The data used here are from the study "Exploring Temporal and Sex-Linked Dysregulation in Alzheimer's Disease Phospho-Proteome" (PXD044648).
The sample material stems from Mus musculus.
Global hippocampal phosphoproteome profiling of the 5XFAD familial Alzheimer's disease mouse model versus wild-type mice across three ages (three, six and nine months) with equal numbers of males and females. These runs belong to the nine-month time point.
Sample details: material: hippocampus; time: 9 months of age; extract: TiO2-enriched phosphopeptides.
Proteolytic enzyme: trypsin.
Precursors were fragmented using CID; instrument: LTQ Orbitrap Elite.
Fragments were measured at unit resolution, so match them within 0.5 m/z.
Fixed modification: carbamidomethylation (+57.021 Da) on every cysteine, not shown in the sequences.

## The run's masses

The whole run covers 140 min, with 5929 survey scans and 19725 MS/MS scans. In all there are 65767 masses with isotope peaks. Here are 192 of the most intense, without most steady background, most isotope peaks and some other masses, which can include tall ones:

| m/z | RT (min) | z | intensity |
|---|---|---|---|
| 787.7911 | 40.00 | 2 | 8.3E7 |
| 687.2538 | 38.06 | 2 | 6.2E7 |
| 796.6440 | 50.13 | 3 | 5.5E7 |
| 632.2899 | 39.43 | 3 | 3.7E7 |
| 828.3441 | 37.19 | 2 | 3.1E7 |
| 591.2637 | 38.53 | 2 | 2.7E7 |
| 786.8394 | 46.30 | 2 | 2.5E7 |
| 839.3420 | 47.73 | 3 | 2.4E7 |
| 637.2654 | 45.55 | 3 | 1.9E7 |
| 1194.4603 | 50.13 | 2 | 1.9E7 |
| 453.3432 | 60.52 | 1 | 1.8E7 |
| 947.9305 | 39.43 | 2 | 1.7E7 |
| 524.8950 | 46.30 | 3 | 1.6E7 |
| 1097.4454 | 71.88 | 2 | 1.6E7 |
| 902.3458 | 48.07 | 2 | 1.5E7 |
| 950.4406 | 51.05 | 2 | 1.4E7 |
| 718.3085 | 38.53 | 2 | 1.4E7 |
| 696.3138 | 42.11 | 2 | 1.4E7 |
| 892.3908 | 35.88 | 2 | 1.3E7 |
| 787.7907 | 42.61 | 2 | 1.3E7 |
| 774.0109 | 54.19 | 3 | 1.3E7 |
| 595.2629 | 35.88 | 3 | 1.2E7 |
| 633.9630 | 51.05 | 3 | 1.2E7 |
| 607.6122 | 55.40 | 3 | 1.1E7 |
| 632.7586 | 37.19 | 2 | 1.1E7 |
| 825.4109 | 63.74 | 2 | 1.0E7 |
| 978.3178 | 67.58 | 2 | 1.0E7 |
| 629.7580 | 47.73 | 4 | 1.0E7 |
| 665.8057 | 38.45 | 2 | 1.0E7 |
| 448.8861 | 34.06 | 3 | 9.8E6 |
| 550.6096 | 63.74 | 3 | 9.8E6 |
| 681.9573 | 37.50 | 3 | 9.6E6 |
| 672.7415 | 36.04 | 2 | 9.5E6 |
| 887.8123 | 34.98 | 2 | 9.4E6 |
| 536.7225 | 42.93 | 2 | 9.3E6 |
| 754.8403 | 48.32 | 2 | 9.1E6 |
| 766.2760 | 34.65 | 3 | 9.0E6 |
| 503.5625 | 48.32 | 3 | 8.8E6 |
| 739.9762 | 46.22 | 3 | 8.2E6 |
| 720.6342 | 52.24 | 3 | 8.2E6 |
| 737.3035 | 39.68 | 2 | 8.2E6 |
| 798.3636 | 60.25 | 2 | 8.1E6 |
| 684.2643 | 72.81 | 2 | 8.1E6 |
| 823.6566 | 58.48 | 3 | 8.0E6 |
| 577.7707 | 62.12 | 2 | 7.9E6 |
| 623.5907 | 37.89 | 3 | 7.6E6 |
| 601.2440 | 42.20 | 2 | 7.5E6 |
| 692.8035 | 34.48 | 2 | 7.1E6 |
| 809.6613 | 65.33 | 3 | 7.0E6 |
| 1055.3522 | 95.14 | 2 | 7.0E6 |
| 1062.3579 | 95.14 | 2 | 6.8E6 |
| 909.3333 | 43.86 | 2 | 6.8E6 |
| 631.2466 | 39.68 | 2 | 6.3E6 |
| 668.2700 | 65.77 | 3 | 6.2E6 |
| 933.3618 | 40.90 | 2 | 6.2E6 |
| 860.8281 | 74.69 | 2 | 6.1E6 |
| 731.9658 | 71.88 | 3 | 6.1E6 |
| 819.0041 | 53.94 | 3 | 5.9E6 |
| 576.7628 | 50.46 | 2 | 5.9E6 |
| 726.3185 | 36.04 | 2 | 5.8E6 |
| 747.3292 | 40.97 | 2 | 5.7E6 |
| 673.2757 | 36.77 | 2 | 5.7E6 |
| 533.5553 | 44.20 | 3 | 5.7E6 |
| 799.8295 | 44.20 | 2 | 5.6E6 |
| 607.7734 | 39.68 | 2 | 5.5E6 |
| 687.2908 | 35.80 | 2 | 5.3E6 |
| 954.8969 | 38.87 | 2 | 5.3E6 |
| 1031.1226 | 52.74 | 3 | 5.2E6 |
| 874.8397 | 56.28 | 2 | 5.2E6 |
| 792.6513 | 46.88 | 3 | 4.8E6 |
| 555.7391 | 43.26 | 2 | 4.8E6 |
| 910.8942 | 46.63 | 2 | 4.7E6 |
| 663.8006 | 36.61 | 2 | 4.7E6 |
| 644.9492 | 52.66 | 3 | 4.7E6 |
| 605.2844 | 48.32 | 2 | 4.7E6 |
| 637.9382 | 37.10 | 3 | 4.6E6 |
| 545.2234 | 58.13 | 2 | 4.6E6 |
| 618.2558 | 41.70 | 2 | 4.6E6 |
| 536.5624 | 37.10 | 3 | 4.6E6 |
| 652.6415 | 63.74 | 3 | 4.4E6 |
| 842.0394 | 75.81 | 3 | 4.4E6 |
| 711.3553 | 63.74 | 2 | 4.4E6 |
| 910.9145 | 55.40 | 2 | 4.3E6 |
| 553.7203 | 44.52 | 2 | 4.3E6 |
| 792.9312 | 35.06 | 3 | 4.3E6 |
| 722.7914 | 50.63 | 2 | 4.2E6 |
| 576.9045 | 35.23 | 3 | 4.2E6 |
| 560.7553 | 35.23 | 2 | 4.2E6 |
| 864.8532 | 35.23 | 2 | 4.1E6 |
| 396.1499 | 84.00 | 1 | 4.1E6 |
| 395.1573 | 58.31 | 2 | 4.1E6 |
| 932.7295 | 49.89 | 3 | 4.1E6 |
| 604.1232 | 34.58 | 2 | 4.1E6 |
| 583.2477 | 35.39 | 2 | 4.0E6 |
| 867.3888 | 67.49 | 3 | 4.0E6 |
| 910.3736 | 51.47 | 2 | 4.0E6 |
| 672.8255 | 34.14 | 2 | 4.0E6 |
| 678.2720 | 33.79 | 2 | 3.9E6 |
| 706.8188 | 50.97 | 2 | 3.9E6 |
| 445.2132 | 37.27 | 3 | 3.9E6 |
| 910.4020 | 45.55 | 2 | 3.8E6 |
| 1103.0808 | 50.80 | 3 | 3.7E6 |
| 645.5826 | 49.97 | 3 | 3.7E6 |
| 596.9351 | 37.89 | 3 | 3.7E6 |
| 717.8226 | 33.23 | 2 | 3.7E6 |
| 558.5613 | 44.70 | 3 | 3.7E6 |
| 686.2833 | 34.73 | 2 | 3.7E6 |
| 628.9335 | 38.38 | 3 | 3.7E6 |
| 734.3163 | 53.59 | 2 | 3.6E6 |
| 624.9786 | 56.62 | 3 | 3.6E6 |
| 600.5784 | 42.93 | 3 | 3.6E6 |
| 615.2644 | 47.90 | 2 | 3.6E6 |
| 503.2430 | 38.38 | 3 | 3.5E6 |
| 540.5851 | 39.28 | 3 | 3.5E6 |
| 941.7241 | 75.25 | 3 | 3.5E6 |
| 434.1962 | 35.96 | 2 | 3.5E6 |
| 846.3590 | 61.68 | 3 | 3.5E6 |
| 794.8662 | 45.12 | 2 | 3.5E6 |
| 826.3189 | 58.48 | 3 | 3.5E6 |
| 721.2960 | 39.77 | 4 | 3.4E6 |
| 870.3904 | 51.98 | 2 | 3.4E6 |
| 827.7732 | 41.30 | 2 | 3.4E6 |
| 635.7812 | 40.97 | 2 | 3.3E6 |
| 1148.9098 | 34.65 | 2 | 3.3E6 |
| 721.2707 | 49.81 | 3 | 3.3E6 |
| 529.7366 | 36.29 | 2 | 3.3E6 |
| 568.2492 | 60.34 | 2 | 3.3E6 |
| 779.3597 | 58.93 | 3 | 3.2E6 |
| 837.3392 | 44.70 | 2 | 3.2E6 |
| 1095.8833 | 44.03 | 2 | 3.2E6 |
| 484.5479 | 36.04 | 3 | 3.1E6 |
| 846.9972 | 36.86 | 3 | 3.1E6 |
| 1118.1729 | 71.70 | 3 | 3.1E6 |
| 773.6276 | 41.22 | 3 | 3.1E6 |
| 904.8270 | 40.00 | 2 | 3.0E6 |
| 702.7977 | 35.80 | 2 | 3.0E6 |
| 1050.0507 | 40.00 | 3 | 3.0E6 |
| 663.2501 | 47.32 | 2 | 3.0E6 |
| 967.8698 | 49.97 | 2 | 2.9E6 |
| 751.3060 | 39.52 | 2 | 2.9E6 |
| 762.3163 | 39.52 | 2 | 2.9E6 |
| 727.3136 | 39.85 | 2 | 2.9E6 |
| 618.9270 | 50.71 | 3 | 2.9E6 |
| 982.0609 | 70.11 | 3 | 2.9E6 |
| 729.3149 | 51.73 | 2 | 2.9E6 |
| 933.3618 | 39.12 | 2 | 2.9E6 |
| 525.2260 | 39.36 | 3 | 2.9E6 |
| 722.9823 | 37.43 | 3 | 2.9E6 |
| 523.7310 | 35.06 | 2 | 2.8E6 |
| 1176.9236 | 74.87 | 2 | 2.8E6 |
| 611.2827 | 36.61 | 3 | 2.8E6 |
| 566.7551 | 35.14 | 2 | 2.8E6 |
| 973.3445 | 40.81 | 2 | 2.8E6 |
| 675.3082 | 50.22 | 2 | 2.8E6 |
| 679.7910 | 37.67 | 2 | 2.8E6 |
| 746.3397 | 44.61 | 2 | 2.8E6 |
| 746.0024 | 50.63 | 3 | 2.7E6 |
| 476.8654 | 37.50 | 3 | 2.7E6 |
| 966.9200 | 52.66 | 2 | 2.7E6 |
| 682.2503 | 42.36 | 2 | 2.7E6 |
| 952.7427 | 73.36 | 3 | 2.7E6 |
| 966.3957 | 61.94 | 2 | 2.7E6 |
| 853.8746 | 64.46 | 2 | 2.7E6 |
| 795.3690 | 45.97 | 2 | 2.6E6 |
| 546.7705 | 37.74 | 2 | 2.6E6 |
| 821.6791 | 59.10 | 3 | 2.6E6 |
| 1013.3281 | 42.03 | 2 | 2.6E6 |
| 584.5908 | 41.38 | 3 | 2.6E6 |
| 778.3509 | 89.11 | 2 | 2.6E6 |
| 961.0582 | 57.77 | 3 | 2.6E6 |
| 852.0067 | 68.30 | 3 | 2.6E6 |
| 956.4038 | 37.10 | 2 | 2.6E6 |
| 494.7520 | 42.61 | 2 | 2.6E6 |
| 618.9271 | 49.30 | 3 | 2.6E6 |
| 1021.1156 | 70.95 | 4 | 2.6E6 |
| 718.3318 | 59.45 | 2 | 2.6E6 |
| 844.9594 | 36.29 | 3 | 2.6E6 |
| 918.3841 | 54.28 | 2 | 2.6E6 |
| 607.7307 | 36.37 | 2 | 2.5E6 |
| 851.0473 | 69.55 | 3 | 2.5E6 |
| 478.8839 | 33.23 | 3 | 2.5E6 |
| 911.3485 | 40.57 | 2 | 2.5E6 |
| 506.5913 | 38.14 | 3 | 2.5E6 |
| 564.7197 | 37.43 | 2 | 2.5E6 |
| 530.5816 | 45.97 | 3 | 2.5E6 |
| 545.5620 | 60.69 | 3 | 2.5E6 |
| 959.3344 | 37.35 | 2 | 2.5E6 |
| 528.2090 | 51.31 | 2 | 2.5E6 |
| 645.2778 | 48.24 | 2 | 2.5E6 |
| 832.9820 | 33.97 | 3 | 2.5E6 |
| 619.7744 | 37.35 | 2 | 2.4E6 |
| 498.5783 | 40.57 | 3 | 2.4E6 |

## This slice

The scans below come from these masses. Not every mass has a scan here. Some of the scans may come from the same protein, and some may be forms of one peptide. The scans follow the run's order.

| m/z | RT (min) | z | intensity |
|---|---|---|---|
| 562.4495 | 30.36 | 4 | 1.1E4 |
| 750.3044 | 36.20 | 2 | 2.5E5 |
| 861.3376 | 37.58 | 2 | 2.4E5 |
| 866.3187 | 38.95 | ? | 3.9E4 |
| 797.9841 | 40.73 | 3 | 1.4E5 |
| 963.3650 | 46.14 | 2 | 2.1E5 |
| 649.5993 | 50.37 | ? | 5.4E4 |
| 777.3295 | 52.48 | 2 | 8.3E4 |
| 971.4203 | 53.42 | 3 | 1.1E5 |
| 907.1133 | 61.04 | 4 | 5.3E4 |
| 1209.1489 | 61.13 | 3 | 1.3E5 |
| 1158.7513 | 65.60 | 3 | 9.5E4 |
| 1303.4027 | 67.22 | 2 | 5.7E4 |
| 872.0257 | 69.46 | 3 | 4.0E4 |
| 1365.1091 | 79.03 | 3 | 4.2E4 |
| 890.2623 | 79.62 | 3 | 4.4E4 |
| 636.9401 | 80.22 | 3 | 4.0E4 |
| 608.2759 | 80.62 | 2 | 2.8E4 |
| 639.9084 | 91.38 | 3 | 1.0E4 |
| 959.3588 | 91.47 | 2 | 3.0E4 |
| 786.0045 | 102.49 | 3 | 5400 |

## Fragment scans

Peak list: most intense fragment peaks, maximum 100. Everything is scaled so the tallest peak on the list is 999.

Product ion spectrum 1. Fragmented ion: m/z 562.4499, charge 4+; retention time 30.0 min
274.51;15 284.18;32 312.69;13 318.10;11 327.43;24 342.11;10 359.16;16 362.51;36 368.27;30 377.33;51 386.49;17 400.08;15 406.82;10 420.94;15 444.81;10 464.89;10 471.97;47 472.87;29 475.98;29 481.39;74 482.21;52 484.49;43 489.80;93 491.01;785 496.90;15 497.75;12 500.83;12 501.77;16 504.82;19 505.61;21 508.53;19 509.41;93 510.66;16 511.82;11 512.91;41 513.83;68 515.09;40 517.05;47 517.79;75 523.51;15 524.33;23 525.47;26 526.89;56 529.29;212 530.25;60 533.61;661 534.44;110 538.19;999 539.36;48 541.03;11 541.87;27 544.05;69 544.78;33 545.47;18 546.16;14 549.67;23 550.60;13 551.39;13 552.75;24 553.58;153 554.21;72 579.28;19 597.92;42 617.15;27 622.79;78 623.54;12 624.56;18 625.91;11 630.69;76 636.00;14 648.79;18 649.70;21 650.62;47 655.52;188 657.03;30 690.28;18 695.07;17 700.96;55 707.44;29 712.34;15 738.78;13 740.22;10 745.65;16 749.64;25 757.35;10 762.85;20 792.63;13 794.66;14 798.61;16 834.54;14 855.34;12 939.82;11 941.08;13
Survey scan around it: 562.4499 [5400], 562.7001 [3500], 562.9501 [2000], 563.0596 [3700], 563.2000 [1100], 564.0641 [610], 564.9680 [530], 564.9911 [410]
Leading candidate: KDDS[Phospho]HSAEDS[Phospho]EDEKDDHK
Confidence: low
Lower-ranked matches: KDDSHS[Phospho]AEDS[Phospho]EDEKDDHK - very low; KDDS[Phospho]HS[Phospho]AEDSEDEKDDHK - very low
Too few site-determining ions to place the modification firmly.
From: Nuclear ubiquitous casein and cyclin-dependent kinase substrate 1 (Nucks1, Q80XU3)
Labelled peaks, taking the likeliest candidate:
mz,ion
284.18,y2
484.49,b9-H3PO4++
529.29,y13+++
533.61,b9++
538.19,p-H3PO4++++
655.52,b16+++

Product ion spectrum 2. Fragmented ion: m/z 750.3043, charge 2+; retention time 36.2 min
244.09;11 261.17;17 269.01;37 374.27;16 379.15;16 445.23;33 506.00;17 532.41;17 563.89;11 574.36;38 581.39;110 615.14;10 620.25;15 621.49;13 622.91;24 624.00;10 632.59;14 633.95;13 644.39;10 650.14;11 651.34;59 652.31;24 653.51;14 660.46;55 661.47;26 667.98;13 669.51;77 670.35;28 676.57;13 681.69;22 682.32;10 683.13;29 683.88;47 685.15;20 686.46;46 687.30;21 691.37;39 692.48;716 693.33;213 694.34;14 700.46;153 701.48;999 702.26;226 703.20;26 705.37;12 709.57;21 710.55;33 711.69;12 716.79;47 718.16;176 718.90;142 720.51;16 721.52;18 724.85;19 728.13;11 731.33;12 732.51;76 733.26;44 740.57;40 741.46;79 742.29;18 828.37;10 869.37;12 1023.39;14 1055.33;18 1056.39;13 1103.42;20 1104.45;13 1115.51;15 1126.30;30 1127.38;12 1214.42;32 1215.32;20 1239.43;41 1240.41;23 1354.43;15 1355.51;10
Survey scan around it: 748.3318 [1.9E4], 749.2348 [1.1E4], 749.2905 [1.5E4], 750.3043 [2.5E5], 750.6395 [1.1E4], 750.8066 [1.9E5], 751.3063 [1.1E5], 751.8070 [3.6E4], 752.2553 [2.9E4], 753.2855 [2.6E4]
Leading candidate: HMQM[Oxidation]SS[Phospho]QEALNK
Confidence: medium
Lower-ranked matches: HMQM[Oxidation]S[Phospho]SQEALNK - very low
Too few site-determining ions to place the modification firmly.
From: Voltage-dependent R-type calcium channel subunit alpha-1E (Cacna1e, Q61290)
Labelled peaks, taking the likeliest candidate:
mz,ion
269.01,b2
445.23,y4
574.36,y5
681.69,y11++
700.46,b6-H3PO4
701.48,p-H3PO4++
741.46,p-H2O++
828.37,b7-H3PO4
1103.42,y9
1104.45,y9 iso1
1126.30,b9
1127.38,b9 iso1
1214.42,y10-NH3
1215.32,y10-NH3 iso1
1239.43,b10
1240.41,b10 iso1

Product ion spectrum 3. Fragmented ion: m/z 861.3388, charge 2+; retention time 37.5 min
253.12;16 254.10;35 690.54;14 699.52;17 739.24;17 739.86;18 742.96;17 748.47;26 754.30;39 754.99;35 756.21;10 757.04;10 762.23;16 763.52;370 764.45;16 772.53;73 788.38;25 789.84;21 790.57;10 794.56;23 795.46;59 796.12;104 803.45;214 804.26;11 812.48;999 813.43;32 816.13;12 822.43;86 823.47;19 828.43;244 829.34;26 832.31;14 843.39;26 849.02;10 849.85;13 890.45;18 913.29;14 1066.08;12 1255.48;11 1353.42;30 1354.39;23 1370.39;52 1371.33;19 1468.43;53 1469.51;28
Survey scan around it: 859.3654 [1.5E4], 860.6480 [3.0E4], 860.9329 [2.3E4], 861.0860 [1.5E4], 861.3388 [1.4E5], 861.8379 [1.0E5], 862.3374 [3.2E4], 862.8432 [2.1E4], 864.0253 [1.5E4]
Leading candidate: unidentified

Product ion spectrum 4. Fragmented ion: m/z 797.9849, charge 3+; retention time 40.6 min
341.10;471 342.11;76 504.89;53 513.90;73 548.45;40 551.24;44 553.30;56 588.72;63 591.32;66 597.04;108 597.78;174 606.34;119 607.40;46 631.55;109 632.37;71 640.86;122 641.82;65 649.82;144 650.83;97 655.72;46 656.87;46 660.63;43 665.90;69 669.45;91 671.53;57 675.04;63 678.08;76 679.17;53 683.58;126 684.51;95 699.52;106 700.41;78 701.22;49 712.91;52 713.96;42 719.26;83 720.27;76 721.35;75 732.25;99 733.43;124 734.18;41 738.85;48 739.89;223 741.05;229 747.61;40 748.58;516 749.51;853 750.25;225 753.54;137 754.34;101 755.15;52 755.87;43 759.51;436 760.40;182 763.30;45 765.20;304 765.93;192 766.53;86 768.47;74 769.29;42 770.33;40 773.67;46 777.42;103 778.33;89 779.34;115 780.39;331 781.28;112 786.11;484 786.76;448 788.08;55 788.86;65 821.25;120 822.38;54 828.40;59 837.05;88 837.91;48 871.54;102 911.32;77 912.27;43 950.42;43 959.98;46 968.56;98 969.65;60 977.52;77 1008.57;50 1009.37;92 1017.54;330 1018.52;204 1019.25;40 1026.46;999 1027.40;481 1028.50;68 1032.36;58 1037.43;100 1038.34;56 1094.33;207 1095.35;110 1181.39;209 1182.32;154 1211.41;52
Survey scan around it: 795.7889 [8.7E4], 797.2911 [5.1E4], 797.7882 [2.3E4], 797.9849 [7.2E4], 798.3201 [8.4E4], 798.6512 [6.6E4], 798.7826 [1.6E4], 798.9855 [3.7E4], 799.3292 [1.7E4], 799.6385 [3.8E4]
Leading candidate: TGSEHNGPMDGQSGSETS[Phospho]PDPPK
Confidence: fairly high
Lower-ranked matches: none found
From: Heat shock 70 kDa protein 4L (Hspa4l, P48722)
Labelled peaks:
mz,ion
341.10,y3
553.30,y5
591.32,y11++
606.34,b12++ or y12-H3PO4++
640.86,b13-H2O++ or y19-H3PO4+++
649.82,b13++
669.45,b14-H2O++
763.30,b8-NH3
765.20,p-H3PO4+++
777.42,b16-H2O++
780.39,b8
781.28,b8 iso1
786.11,b16++
821.25,y7
822.38,y7 iso1
837.05,b17++
871.54,b18-H3PO4++
911.32,b9
912.27,b9 iso1
950.42,y8
977.52,b20-H3PO4++
1009.37,y19++ or b10-NH3
1017.54,b20-H2O++
1026.46,b10 or b20++
1037.43,y9
1038.34,y9 iso1
1094.33,y10
1095.35,y10 iso1
1181.39,y11
1182.32,y11 iso1

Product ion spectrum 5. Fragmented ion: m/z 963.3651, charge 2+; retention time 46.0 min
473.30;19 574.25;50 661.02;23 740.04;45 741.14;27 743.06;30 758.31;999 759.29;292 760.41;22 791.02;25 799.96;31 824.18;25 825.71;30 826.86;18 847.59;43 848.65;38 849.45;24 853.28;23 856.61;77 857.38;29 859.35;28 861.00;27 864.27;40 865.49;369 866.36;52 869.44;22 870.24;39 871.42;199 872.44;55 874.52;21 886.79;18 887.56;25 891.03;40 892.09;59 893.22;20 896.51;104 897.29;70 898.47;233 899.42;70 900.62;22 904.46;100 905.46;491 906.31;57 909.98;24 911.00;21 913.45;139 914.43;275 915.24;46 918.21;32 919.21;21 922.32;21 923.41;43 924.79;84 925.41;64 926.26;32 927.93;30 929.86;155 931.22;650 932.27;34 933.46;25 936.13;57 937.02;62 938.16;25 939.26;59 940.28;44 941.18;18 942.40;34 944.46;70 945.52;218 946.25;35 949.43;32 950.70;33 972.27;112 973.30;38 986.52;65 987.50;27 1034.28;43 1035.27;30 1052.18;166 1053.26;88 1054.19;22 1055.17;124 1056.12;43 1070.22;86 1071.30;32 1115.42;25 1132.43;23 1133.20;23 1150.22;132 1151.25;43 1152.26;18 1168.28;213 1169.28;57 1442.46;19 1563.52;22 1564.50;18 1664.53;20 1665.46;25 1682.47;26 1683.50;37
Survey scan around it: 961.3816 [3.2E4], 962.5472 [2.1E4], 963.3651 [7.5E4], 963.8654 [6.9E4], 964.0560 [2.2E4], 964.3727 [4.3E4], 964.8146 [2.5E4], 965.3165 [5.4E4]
Leading candidate: TQS[Phospho]SS[Phospho]CEDLPSTTQPK
Confidence: low
Lower-ranked matches: TQS[Phospho]S[Phospho]SCEDLPSTTQPK - very low; TQSS[Phospho]S[Phospho]CEDLPSTTQPK - very low; T[Phospho]QSSS[Phospho]CEDLPSTTQPK - very low
Too few site-determining ions to place the modification firmly.
From: Isoform 3 of Peripheral plasma membrane protein CASK (Cask, O70589-3)
Labelled peaks, taking the likeliest candidate:
mz,ion
473.30,y4
574.25,y5
758.31,y7
759.29,y7 iso1
871.42,y8
872.44,y8 iso1
914.43,p-H3PO4++
986.52,y9
987.50,y9 iso1
1055.17,b8
1056.12,b8 iso1
1070.22,b9-H3PO4
1071.30,b9-H3PO4 iso1
1115.42,y10
1150.22,b9-H2O
1168.28,b9
1169.28,b9 iso1
1664.53,b14-H2O
1665.46,b14-NH3
1682.47,b14

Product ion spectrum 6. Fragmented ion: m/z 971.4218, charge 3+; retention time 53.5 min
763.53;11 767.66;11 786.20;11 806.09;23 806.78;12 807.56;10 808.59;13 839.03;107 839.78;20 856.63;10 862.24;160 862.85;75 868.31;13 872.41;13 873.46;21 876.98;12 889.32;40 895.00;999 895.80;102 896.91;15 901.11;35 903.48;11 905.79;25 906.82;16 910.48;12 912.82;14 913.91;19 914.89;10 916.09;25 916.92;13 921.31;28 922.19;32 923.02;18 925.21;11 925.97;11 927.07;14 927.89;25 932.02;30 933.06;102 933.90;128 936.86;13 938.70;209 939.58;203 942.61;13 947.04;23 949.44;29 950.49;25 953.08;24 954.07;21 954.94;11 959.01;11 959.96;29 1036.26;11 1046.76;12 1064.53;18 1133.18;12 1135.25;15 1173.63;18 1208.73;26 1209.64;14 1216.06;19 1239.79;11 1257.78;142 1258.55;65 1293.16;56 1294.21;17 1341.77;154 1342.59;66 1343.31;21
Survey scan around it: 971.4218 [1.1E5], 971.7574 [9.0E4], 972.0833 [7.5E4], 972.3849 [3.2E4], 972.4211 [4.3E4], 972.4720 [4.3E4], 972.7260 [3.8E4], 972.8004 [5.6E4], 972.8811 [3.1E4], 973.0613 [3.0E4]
Leading candidate: TEPAPAEEQEPAEGTDQARLS[Phospho]ADYEK
Confidence: low
Lower-ranked matches: TEPAPAEEQEPAEGTDQARLSADY[Phospho]EK - very low; TEPAPAEEQEPAEGT[Phospho]DQARLSADYEK - very low
Too few site-determining ions to place the modification firmly.
From: A-kinase anchor protein 12 (Akap12, Q9WTQ5)
Labelled peaks, taking the likeliest candidate:
mz,ion
839.03,y22+++
862.24,y24-H3PO4+++ or y23+++
895.00,y24+++
916.09,y16++
938.70,p-H3PO4+++
1208.73,y22-H3PO4++
1257.78,y22++
1341.77,y24++

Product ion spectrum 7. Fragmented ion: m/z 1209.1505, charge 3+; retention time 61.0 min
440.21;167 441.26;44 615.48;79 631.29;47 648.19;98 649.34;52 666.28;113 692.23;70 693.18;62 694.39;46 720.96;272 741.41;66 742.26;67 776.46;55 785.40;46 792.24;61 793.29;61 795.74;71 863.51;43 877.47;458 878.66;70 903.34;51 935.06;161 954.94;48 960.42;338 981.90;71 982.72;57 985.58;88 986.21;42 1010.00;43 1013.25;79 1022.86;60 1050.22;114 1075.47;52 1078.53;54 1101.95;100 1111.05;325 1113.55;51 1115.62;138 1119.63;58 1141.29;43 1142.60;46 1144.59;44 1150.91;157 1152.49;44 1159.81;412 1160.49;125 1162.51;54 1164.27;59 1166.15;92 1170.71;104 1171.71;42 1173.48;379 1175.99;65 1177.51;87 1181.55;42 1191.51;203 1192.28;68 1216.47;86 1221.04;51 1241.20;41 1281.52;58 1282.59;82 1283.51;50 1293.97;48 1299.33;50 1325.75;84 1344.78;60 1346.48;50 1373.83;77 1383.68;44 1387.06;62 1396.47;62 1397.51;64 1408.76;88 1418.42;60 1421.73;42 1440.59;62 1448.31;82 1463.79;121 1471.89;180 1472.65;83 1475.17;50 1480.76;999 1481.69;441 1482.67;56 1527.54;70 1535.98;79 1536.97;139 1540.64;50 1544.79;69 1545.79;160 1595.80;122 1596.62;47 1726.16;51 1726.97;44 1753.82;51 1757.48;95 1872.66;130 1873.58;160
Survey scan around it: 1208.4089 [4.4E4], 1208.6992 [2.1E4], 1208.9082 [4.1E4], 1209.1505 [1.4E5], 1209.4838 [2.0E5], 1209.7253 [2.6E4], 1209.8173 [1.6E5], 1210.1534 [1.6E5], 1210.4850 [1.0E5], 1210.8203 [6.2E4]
Leading candidate: NSAYTEPGDSCVDMETDPSEGPGPGDPAGGGT[Phospho]PPAR
Confidence: high
Lower-ranked matches: none found
From: Voltage-dependent L-type calcium channel subunit beta-1 (Cacnb1, Q8R3Z5)
Labelled peaks:
mz,ion
440.21,y4
441.26,y4 iso1
648.19,b6-H2O
649.34,b6-H2O iso1
666.28,b6
720.96,y16++
785.40,y17++
877.47,y19++
935.06,y20++
960.42,y10
985.58,y21++ or b18++
1050.22,y22++
1075.47,y11
1115.62,y23++
1170.71,b22++
1281.52,b12
1383.68,y15
1396.47,b13
1397.51,b13 iso1
1408.76,b28-H2O++
1440.59,y16
1480.76,y30++
1527.54,b14
1595.80,y32++
1726.16,b35++
1753.82,y19
1872.66,b17
1873.58,b17 iso1

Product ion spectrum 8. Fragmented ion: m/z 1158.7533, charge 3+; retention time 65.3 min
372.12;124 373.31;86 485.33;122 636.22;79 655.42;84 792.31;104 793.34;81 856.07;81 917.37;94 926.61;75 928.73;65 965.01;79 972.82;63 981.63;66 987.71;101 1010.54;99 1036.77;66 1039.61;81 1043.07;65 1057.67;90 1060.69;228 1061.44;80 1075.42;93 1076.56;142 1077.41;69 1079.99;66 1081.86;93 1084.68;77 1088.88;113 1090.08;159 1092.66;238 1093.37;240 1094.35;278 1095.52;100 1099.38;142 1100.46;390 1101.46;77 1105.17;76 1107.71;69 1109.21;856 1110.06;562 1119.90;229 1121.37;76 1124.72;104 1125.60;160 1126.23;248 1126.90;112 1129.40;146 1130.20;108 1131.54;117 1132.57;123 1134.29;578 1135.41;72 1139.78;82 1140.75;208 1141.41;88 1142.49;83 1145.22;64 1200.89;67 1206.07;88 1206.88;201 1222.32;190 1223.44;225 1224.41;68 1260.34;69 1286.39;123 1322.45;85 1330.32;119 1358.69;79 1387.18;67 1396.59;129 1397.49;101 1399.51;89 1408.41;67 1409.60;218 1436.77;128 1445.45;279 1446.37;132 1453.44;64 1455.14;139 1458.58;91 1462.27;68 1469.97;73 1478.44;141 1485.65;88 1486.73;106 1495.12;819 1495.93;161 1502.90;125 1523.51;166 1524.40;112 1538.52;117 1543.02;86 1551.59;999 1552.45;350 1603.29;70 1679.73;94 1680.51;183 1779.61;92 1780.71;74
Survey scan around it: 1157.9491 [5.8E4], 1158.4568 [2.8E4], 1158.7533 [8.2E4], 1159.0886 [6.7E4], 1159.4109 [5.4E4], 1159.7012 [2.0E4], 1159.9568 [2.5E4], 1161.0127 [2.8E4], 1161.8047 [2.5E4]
Leading candidate: EVEEDSEDEEMSEDEDDS[Phospho]S[Phospho]GEEEVVIPQK selected as M+1
Confidence: very low
Lower-ranked matches: EVEEDSEDEEMS[Phospho]EDEDDSS[Phospho]GEEEVVIPQK selected as M+1 - very low; EVEEDSEDEEMS[Phospho]EDEDDS[Phospho]SGEEEVVIPQK selected as M+1 - very low; EVEEDS[Phospho]EDEEMS[Phospho]EDEDDSSGEEEVVIPQK selected as M+1 - very low
Too few site-determining ions to place the modification firmly.
From: Nucleolin (Ncl, P09405), if the peptide is right
Labelled peaks, taking the likeliest candidate:
mz,ion
372.12,y3
485.33,y4
1076.56,y18++
1206.88,y20++
1322.45,b11
1409.60,b12
1436.77,y24++ or b24-H2O++
1495.12,b25++
1502.90,b26-H3PO4++
1538.52,b13
1551.59,b26++

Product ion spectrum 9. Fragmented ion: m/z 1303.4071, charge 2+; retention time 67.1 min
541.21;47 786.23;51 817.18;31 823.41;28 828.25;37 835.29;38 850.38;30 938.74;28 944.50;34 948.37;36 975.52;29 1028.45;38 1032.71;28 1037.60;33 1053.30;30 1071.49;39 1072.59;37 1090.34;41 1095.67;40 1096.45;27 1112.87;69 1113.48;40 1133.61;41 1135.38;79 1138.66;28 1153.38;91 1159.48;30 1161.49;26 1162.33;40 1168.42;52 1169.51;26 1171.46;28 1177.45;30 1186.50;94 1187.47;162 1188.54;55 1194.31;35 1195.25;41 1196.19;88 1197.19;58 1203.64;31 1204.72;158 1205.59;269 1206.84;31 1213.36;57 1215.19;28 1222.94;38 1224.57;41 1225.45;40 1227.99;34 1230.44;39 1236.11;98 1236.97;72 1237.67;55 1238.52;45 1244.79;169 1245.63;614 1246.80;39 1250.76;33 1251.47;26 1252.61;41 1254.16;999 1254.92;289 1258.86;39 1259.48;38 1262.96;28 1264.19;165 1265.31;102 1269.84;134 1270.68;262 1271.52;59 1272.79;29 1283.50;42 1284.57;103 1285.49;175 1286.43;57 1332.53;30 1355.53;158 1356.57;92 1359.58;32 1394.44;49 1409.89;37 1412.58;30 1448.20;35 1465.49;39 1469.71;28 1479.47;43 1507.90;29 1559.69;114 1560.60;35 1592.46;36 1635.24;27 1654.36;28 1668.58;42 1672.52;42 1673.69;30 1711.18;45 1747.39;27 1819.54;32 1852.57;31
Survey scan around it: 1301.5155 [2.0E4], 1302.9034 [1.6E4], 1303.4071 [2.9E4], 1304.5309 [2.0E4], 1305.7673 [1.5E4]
Leading candidate: DS[Phospho]GSDEDFLM[Oxidation]EDDDDS[Phospho]DYGSSK selected as M+1
Confidence: low
Lower-ranked matches: DSGS[Phospho]DEDFLM[Oxidation]EDDDDS[Phospho]DYGSSK selected as M+1 - very low; DS[Phospho]GSDEDFLM[Oxidation]EDDDDSDYGS[Phospho]SK selected as M+1 - very low; DS[Phospho]GSDEDFLM[Oxidation]EDDDDSDYGSS[Phospho]K selected as M+1 - very low
Too few site-determining ions to place the modification firmly.
From: Nuclear ubiquitous casein and cyclin-dependent kinase substrate 1 (Nucks1, Q80XU3)
Labelled peaks, taking the likeliest candidate:
mz,ion
541.21,y5
786.23,b7
823.41,y7
835.29,b8-H3PO4
948.37,b9-H3PO4
1028.45,b9-H2O
1053.30,y9
1168.42,y10
1169.51,y10 iso1
1224.57,b11-H3PO4
1245.63,y21++
1254.16,p-H3PO4++
1283.50,y11
1394.44,y12-H2O
1412.58,y12
1559.69,y13
1560.60,y13 iso1
1672.52,y14
1673.69,y14 iso1
1819.54,y15

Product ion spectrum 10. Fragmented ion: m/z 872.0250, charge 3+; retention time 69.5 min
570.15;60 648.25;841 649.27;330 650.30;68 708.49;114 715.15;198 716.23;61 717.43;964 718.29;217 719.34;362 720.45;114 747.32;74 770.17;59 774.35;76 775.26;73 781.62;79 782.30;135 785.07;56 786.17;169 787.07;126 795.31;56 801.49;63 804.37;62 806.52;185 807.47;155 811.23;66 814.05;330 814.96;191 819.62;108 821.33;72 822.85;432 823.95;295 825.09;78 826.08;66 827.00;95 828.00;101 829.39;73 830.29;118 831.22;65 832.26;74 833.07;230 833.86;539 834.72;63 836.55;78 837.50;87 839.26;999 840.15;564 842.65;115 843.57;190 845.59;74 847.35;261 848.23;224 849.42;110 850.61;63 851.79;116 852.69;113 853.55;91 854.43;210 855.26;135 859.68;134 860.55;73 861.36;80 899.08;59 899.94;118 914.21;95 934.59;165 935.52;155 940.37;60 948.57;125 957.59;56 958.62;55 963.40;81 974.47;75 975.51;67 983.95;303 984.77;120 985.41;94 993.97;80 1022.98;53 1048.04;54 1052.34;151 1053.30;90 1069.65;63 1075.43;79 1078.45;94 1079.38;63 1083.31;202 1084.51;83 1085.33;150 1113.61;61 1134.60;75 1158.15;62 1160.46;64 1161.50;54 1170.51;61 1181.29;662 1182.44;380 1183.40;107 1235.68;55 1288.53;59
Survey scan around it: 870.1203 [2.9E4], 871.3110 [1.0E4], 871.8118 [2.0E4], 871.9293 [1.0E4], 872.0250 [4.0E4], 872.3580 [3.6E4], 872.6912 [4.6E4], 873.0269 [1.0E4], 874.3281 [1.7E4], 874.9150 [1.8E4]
Leading candidate: LLEDVGS[Phospho]EEEPEEDDEAPFQEK
Confidence: fairly high
Lower-ranked matches: none found
From: Nuclear ubiquitous casein and cyclin-dependent kinase substrate 1 (Nucks1, Q80XU3)
Labelled peaks:
mz,ion
570.15,b5
648.25,y5
649.27,y5 iso1
717.43,y12++
719.34,y6
720.45,y6 iso1
830.29,y7-H2O
831.22,y7-H2O iso1
839.26,p-H3PO4+++
948.57,b16++
963.40,y8
983.95,b17++
1052.34,b9
1053.30,b9 iso1
1078.45,y9
1079.38,y9 iso1
1083.31,b10-H3PO4
1084.51,b10-H3PO4 iso1
1181.29,b10
1182.44,b10 iso1

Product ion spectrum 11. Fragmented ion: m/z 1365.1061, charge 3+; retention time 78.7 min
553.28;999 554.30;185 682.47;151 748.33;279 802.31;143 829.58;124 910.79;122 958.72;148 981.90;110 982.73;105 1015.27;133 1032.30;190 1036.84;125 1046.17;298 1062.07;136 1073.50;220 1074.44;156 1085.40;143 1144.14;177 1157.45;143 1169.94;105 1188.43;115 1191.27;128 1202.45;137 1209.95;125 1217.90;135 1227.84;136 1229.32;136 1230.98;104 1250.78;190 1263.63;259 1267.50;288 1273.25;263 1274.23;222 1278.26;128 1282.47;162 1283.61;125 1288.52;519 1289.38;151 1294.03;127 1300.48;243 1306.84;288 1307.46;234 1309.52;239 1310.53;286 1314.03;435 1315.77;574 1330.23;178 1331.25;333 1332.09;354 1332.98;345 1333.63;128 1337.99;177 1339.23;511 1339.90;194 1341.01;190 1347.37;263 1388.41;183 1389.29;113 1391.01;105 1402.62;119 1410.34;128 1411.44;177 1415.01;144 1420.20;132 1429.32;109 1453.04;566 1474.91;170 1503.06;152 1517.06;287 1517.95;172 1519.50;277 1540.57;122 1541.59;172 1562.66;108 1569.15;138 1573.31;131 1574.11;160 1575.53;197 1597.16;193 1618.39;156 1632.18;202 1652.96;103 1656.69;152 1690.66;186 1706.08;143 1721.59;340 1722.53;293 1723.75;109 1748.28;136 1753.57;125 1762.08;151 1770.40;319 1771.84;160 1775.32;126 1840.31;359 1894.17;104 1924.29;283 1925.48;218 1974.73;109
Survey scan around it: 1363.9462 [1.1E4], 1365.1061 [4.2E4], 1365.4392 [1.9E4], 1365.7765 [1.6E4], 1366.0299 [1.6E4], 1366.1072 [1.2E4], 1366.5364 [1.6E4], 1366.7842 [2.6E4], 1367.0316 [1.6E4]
Leading candidate: EDS[Phospho]DEDEDEEDEDDS[Phospho]DEDEDDEEEDEFEPPIVK selected as M+1
Confidence: high
Lower-ranked matches: none found
From: Nucleolin (Ncl, P09405)
Labelled peaks:
mz,ion
553.28,y5
554.30,y5 iso1
682.47,y6
829.58,y7
1015.27,b16++ or b8
1032.30,y17++
1046.17,b9-H3PO4
1073.50,y9
1074.44,y9 iso1
1144.14,b9
1202.45,y10
1230.98,y20++
1273.25,b10
1274.23,b10 iso1
1288.52,y21++
1332.09,p-H3PO4+++
1388.41,b11
1389.29,b11 iso1
1410.34,y23++
1474.91,y24++
1575.53,y13
1597.16,y26++
1632.18,b13 or b26++
1690.66,y14
1706.08,b27++
1721.59,b28-H3PO4++
1770.40,b28++

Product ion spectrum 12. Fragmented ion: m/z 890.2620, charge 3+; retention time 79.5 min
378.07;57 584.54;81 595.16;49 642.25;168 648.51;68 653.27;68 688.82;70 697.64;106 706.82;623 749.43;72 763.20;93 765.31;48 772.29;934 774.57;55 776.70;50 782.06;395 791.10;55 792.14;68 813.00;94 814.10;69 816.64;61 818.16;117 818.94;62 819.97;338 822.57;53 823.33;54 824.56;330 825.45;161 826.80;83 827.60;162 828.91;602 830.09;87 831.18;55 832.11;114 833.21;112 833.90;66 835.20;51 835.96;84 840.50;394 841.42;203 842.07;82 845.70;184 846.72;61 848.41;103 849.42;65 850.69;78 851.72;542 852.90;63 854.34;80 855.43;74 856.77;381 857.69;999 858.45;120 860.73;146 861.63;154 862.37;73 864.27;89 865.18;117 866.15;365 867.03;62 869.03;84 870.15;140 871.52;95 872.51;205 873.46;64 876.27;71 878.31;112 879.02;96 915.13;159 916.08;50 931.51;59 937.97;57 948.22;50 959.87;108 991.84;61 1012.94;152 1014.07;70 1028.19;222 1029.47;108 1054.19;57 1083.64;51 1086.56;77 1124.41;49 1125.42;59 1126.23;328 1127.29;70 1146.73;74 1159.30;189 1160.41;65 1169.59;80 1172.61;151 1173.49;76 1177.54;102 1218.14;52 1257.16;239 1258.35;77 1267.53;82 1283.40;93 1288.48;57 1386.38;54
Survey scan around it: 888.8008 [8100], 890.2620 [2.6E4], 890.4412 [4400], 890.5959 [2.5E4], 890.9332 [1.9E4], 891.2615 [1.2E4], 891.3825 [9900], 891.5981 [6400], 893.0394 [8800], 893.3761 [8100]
Leading candidate: DS[Phospho]GS[Phospho]DEDFLMEDDDDS[Phospho]DYGSSK
Confidence: low
Lower-ranked matches: DS[Phospho]GS[Phospho]DEDFLMEDDDDSDYGS[Phospho]SK - very low; DS[Phospho]GS[Phospho]DEDFLMEDDDDSDY[Phospho]GSSK - very low; DS[Phospho]GS[Phospho]DEDFLMEDDDDSDYGSS[Phospho]K - very low
Too few site-determining ions to place the modification firmly.
From: Nuclear ubiquitous casein and cyclin-dependent kinase substrate 1 (Nucks1, Q80XU3)
Labelled peaks, taking the likeliest candidate:
mz,ion
378.07,y4
584.54,y10++
642.25,y11++
706.82,y12++
772.29,y13++
823.33,y7
828.91,y14++
857.69,p-H3PO4+++
866.15,b14++ or b7
959.87,y16++
1012.94,b8
1014.07,b8 iso1
1028.19,b9-H3PO4
1126.23,b9
1127.29,b9 iso1
1159.30,b10-H3PO4
1160.41,b10-H3PO4 iso1
1169.59,b20-H3PO4++
1257.16,b10
1258.35,b10 iso1
1283.40,y11
1386.38,b11

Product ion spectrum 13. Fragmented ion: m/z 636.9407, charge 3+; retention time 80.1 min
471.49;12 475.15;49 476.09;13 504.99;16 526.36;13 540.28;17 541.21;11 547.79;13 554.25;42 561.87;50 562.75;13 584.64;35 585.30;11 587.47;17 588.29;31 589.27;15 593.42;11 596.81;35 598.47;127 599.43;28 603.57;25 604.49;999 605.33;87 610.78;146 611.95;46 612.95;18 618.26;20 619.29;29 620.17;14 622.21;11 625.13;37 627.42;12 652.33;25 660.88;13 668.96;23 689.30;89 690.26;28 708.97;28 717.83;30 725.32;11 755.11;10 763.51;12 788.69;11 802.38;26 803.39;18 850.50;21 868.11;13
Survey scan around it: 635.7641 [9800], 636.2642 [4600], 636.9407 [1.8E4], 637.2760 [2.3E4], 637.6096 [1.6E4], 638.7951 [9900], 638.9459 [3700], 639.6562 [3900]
Leading candidate: M[Oxidation]LGAAQTICY[Phospho]EDRER
Confidence: medium
Lower-ranked matches: none found
From: unspecific monooxygenase (Cyp2ab1, S4R196), if the peptide is right
Labelled peaks:
mz,ion
554.25,y7++
588.29,b6
589.27,b6 iso1
610.78,y8++
689.30,b7
690.26,b7 iso1
802.38,b8

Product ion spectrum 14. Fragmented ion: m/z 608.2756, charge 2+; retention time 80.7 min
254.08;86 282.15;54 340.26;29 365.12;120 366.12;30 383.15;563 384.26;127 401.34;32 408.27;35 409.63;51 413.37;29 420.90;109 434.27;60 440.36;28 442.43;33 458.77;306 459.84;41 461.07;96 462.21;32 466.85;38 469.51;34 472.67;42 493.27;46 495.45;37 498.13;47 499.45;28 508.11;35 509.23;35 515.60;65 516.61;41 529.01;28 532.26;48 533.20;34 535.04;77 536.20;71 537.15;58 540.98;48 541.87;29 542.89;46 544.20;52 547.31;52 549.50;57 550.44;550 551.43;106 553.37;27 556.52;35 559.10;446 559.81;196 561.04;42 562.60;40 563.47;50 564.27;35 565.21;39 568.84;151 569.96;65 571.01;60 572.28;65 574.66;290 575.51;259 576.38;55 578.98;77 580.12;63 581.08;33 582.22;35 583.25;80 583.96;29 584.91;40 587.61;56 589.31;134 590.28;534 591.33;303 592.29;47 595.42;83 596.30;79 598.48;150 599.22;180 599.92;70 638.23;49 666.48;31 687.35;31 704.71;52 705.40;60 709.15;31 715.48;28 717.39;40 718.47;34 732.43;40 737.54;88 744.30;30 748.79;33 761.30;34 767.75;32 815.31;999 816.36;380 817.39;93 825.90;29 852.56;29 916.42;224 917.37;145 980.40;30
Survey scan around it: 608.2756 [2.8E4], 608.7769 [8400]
Leading candidate: EGITPWAS[Phospho]FK
Confidence: high
Lower-ranked matches: none found
From: A-kinase anchor protein 12 (Akap12, Q9WTQ5)
Labelled peaks:
mz,ion
282.15,b3-H2O
383.15,b4-H2O
384.26,b4-H2O iso1
434.27,y4-H3PO4
458.77,y7++
461.07,y3
462.21,y3 iso1
532.26,y4
559.10,p-H3PO4++
599.22,p-H2O++
717.39,y6-H3PO4
815.31,y6
816.36,y6 iso1
916.42,y7
917.37,y7 iso1

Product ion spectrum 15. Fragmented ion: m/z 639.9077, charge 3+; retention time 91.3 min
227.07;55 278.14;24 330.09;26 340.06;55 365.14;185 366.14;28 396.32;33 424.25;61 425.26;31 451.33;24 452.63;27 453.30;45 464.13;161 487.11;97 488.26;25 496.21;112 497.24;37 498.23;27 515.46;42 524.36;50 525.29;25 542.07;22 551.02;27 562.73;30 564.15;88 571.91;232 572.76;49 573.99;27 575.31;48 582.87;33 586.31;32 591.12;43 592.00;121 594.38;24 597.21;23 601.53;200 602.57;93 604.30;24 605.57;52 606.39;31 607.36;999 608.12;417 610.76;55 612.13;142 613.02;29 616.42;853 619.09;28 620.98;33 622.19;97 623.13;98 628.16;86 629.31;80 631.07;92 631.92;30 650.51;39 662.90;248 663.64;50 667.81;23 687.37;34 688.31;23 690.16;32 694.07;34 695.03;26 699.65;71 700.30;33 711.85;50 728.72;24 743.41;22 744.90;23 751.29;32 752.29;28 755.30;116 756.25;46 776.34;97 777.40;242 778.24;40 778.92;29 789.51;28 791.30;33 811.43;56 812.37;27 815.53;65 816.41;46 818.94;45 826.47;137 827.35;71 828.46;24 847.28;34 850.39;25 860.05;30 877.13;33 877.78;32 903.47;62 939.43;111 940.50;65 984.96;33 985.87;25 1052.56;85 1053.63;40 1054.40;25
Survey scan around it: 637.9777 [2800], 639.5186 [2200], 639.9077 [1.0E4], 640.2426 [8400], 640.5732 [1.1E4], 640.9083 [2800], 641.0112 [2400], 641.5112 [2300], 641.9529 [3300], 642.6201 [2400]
Leading candidate: ATDEDMQS[Phospho]LAS[Phospho]LMSMK
Confidence: fairly high
Lower-ranked matches: AT[Phospho]DEDMQSLAS[Phospho]LMSMK - very low
Too few site-determining ions to place the modification firmly.
From: EH domain-binding protein 1 (Ehbp1, Q69ZW3)
Labelled peaks, taking the likeliest candidate:
mz,ion
278.14,y2
365.14,y3
366.14,y3 iso1
487.11,b9-H3PO4++
496.21,y4
497.24,y4 iso1
564.15,y9++
571.91,b10++
607.36,p-H3PO4+++
628.16,y10++
662.90,b12-H3PO4++
776.34,y6
777.40,b13++
791.30,b7
847.28,y7

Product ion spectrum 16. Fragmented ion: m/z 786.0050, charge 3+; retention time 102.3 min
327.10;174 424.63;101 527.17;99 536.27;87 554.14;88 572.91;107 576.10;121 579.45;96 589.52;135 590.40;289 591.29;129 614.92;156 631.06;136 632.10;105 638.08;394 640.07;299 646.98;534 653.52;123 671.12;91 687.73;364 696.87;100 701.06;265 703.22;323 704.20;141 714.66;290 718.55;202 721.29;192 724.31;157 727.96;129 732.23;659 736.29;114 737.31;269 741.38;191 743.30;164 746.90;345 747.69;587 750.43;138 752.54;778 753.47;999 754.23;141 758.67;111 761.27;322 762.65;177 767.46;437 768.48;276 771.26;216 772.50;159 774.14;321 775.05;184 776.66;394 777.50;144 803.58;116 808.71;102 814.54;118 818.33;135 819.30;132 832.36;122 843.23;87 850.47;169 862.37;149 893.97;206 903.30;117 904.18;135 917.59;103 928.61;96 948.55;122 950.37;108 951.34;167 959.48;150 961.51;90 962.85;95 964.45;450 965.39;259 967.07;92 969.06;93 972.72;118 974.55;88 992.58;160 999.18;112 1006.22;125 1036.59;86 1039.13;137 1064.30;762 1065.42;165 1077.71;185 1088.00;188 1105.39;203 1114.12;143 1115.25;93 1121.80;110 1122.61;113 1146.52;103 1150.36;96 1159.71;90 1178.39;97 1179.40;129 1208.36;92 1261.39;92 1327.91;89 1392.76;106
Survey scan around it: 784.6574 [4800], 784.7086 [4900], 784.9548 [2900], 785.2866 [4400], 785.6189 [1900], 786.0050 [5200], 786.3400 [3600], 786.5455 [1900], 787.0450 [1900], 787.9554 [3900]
Leading candidate: S[Phospho]ASSS[Phospho]EELINTLNFLDEAQK
Confidence: very low
Lower-ranked matches: S[Phospho]ASS[Phospho]SEELINTLNFLDEAQK - very low; SAS[Phospho]SS[Phospho]EELINTLNFLDEAQK - very low; SAS[Phospho]S[Phospho]SEELINTLNFLDEAQK - very low
Too few site-determining ions to place the modification firmly.
From: EH domain-binding protein 1 (Ehbp1, Q69ZW3), if the peptide is right
Labelled peaks, taking the likeliest candidate:
mz,ion
646.98,y11++
687.73,b12-H2O++
696.87,b12++
703.22,y6 or y12++
753.47,p-H3PO4+++
832.36,y7-H2O
850.47,y7
951.34,b8
964.45,y8
965.39,y8 iso1
972.72,y16++
992.58,b18-H3PO4++
1064.30,b9
1065.42,b9 iso1
1077.71,y9
1105.39,b19++
1178.39,b10

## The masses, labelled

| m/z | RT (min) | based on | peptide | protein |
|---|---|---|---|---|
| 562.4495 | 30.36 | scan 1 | KDDS[Phospho]HSAEDS[Phospho]EDEKDDHK (site uncertain) | Nucks1 |
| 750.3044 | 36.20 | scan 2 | HMQM[Oxidation]SS[Phospho]QEALNK (site uncertain) | Cacna1e |
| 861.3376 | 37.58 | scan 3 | unassigned | - |
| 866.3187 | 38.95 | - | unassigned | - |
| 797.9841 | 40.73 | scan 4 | TGSEHNGPMDGQSGSETS[Phospho]PDPPK | Hspa4l |
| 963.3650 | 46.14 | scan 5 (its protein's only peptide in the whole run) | TQS[Phospho]SS[Phospho]CEDLPSTTQPK (site uncertain) | Cask (rests on one peptide) |
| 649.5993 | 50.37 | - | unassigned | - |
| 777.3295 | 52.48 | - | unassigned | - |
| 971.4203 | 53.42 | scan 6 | TEPAPAEEQEPAEGTDQARLS[Phospho]ADYEK (site uncertain) | Akap12 |
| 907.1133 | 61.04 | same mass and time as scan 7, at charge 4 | NSAYTEPGDSCVDMETDPSEGPGPGDPAGGGT[Phospho]PPAR | Cacnb1 |
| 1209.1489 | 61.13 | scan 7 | NSAYTEPGDSCVDMETDPSEGPGPGDPAGGGT[Phospho]PPAR | Cacnb1 |
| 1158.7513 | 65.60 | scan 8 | EVEEDSEDEEMSEDEDDS[Phospho]S[Phospho]GEEEVVIPQK selected as M+1 (only a guess) | Ncl, if the peptide is right |
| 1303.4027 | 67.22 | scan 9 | DS[Phospho]GSDEDFLM[Oxidation]EDDDDS[Phospho]DYGSSK selected as M+1 (site uncertain) | Nucks1 |
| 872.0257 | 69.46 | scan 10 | LLEDVGS[Phospho]EEEPEEDDEAPFQEK | Nucks1 |
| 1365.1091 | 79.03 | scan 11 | EDS[Phospho]DEDEDEEDEDDS[Phospho]DEDEDDEEEDEFEPPIVK selected as M+1 | Ncl |
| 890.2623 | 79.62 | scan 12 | DS[Phospho]GS[Phospho]DEDFLMEDDDDS[Phospho]DYGSSK (site uncertain) | Nucks1 |
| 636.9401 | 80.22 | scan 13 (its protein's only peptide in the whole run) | M[Oxidation]LGAAQTICY[Phospho]EDRER (uncertain) | Cyp2ab1, if the peptide is right (rests on one peptide) |
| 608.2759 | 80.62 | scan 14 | EGITPWAS[Phospho]FK | Akap12 |
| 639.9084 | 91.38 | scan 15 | ATDEDMQS[Phospho]LAS[Phospho]LMSMK (site uncertain) | Ehbp1 |
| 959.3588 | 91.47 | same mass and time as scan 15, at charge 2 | ATDEDMQS[Phospho]LAS[Phospho]LMSMK (site uncertain) | Ehbp1 |
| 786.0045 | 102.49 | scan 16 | S[Phospho]ASSS[Phospho]EELINTLNFLDEAQK (only a guess) | Ehbp1, if the peptide is right |

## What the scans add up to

- Scans 1, 9, 10 and 12: 3 peptides of Nuclear ubiquitous casein and cyclin-dependent kinase substrate 1 (Nucks1, Q80XU3). These scans cover residues 70-87 and 107-150 of its 234 residues.
- Scans 6 and 14: 2 peptides of A-kinase anchor protein 12 (Akap12, Q9WTQ5). These scans cover residues 330-355 and 591-600 of its 1684 residues.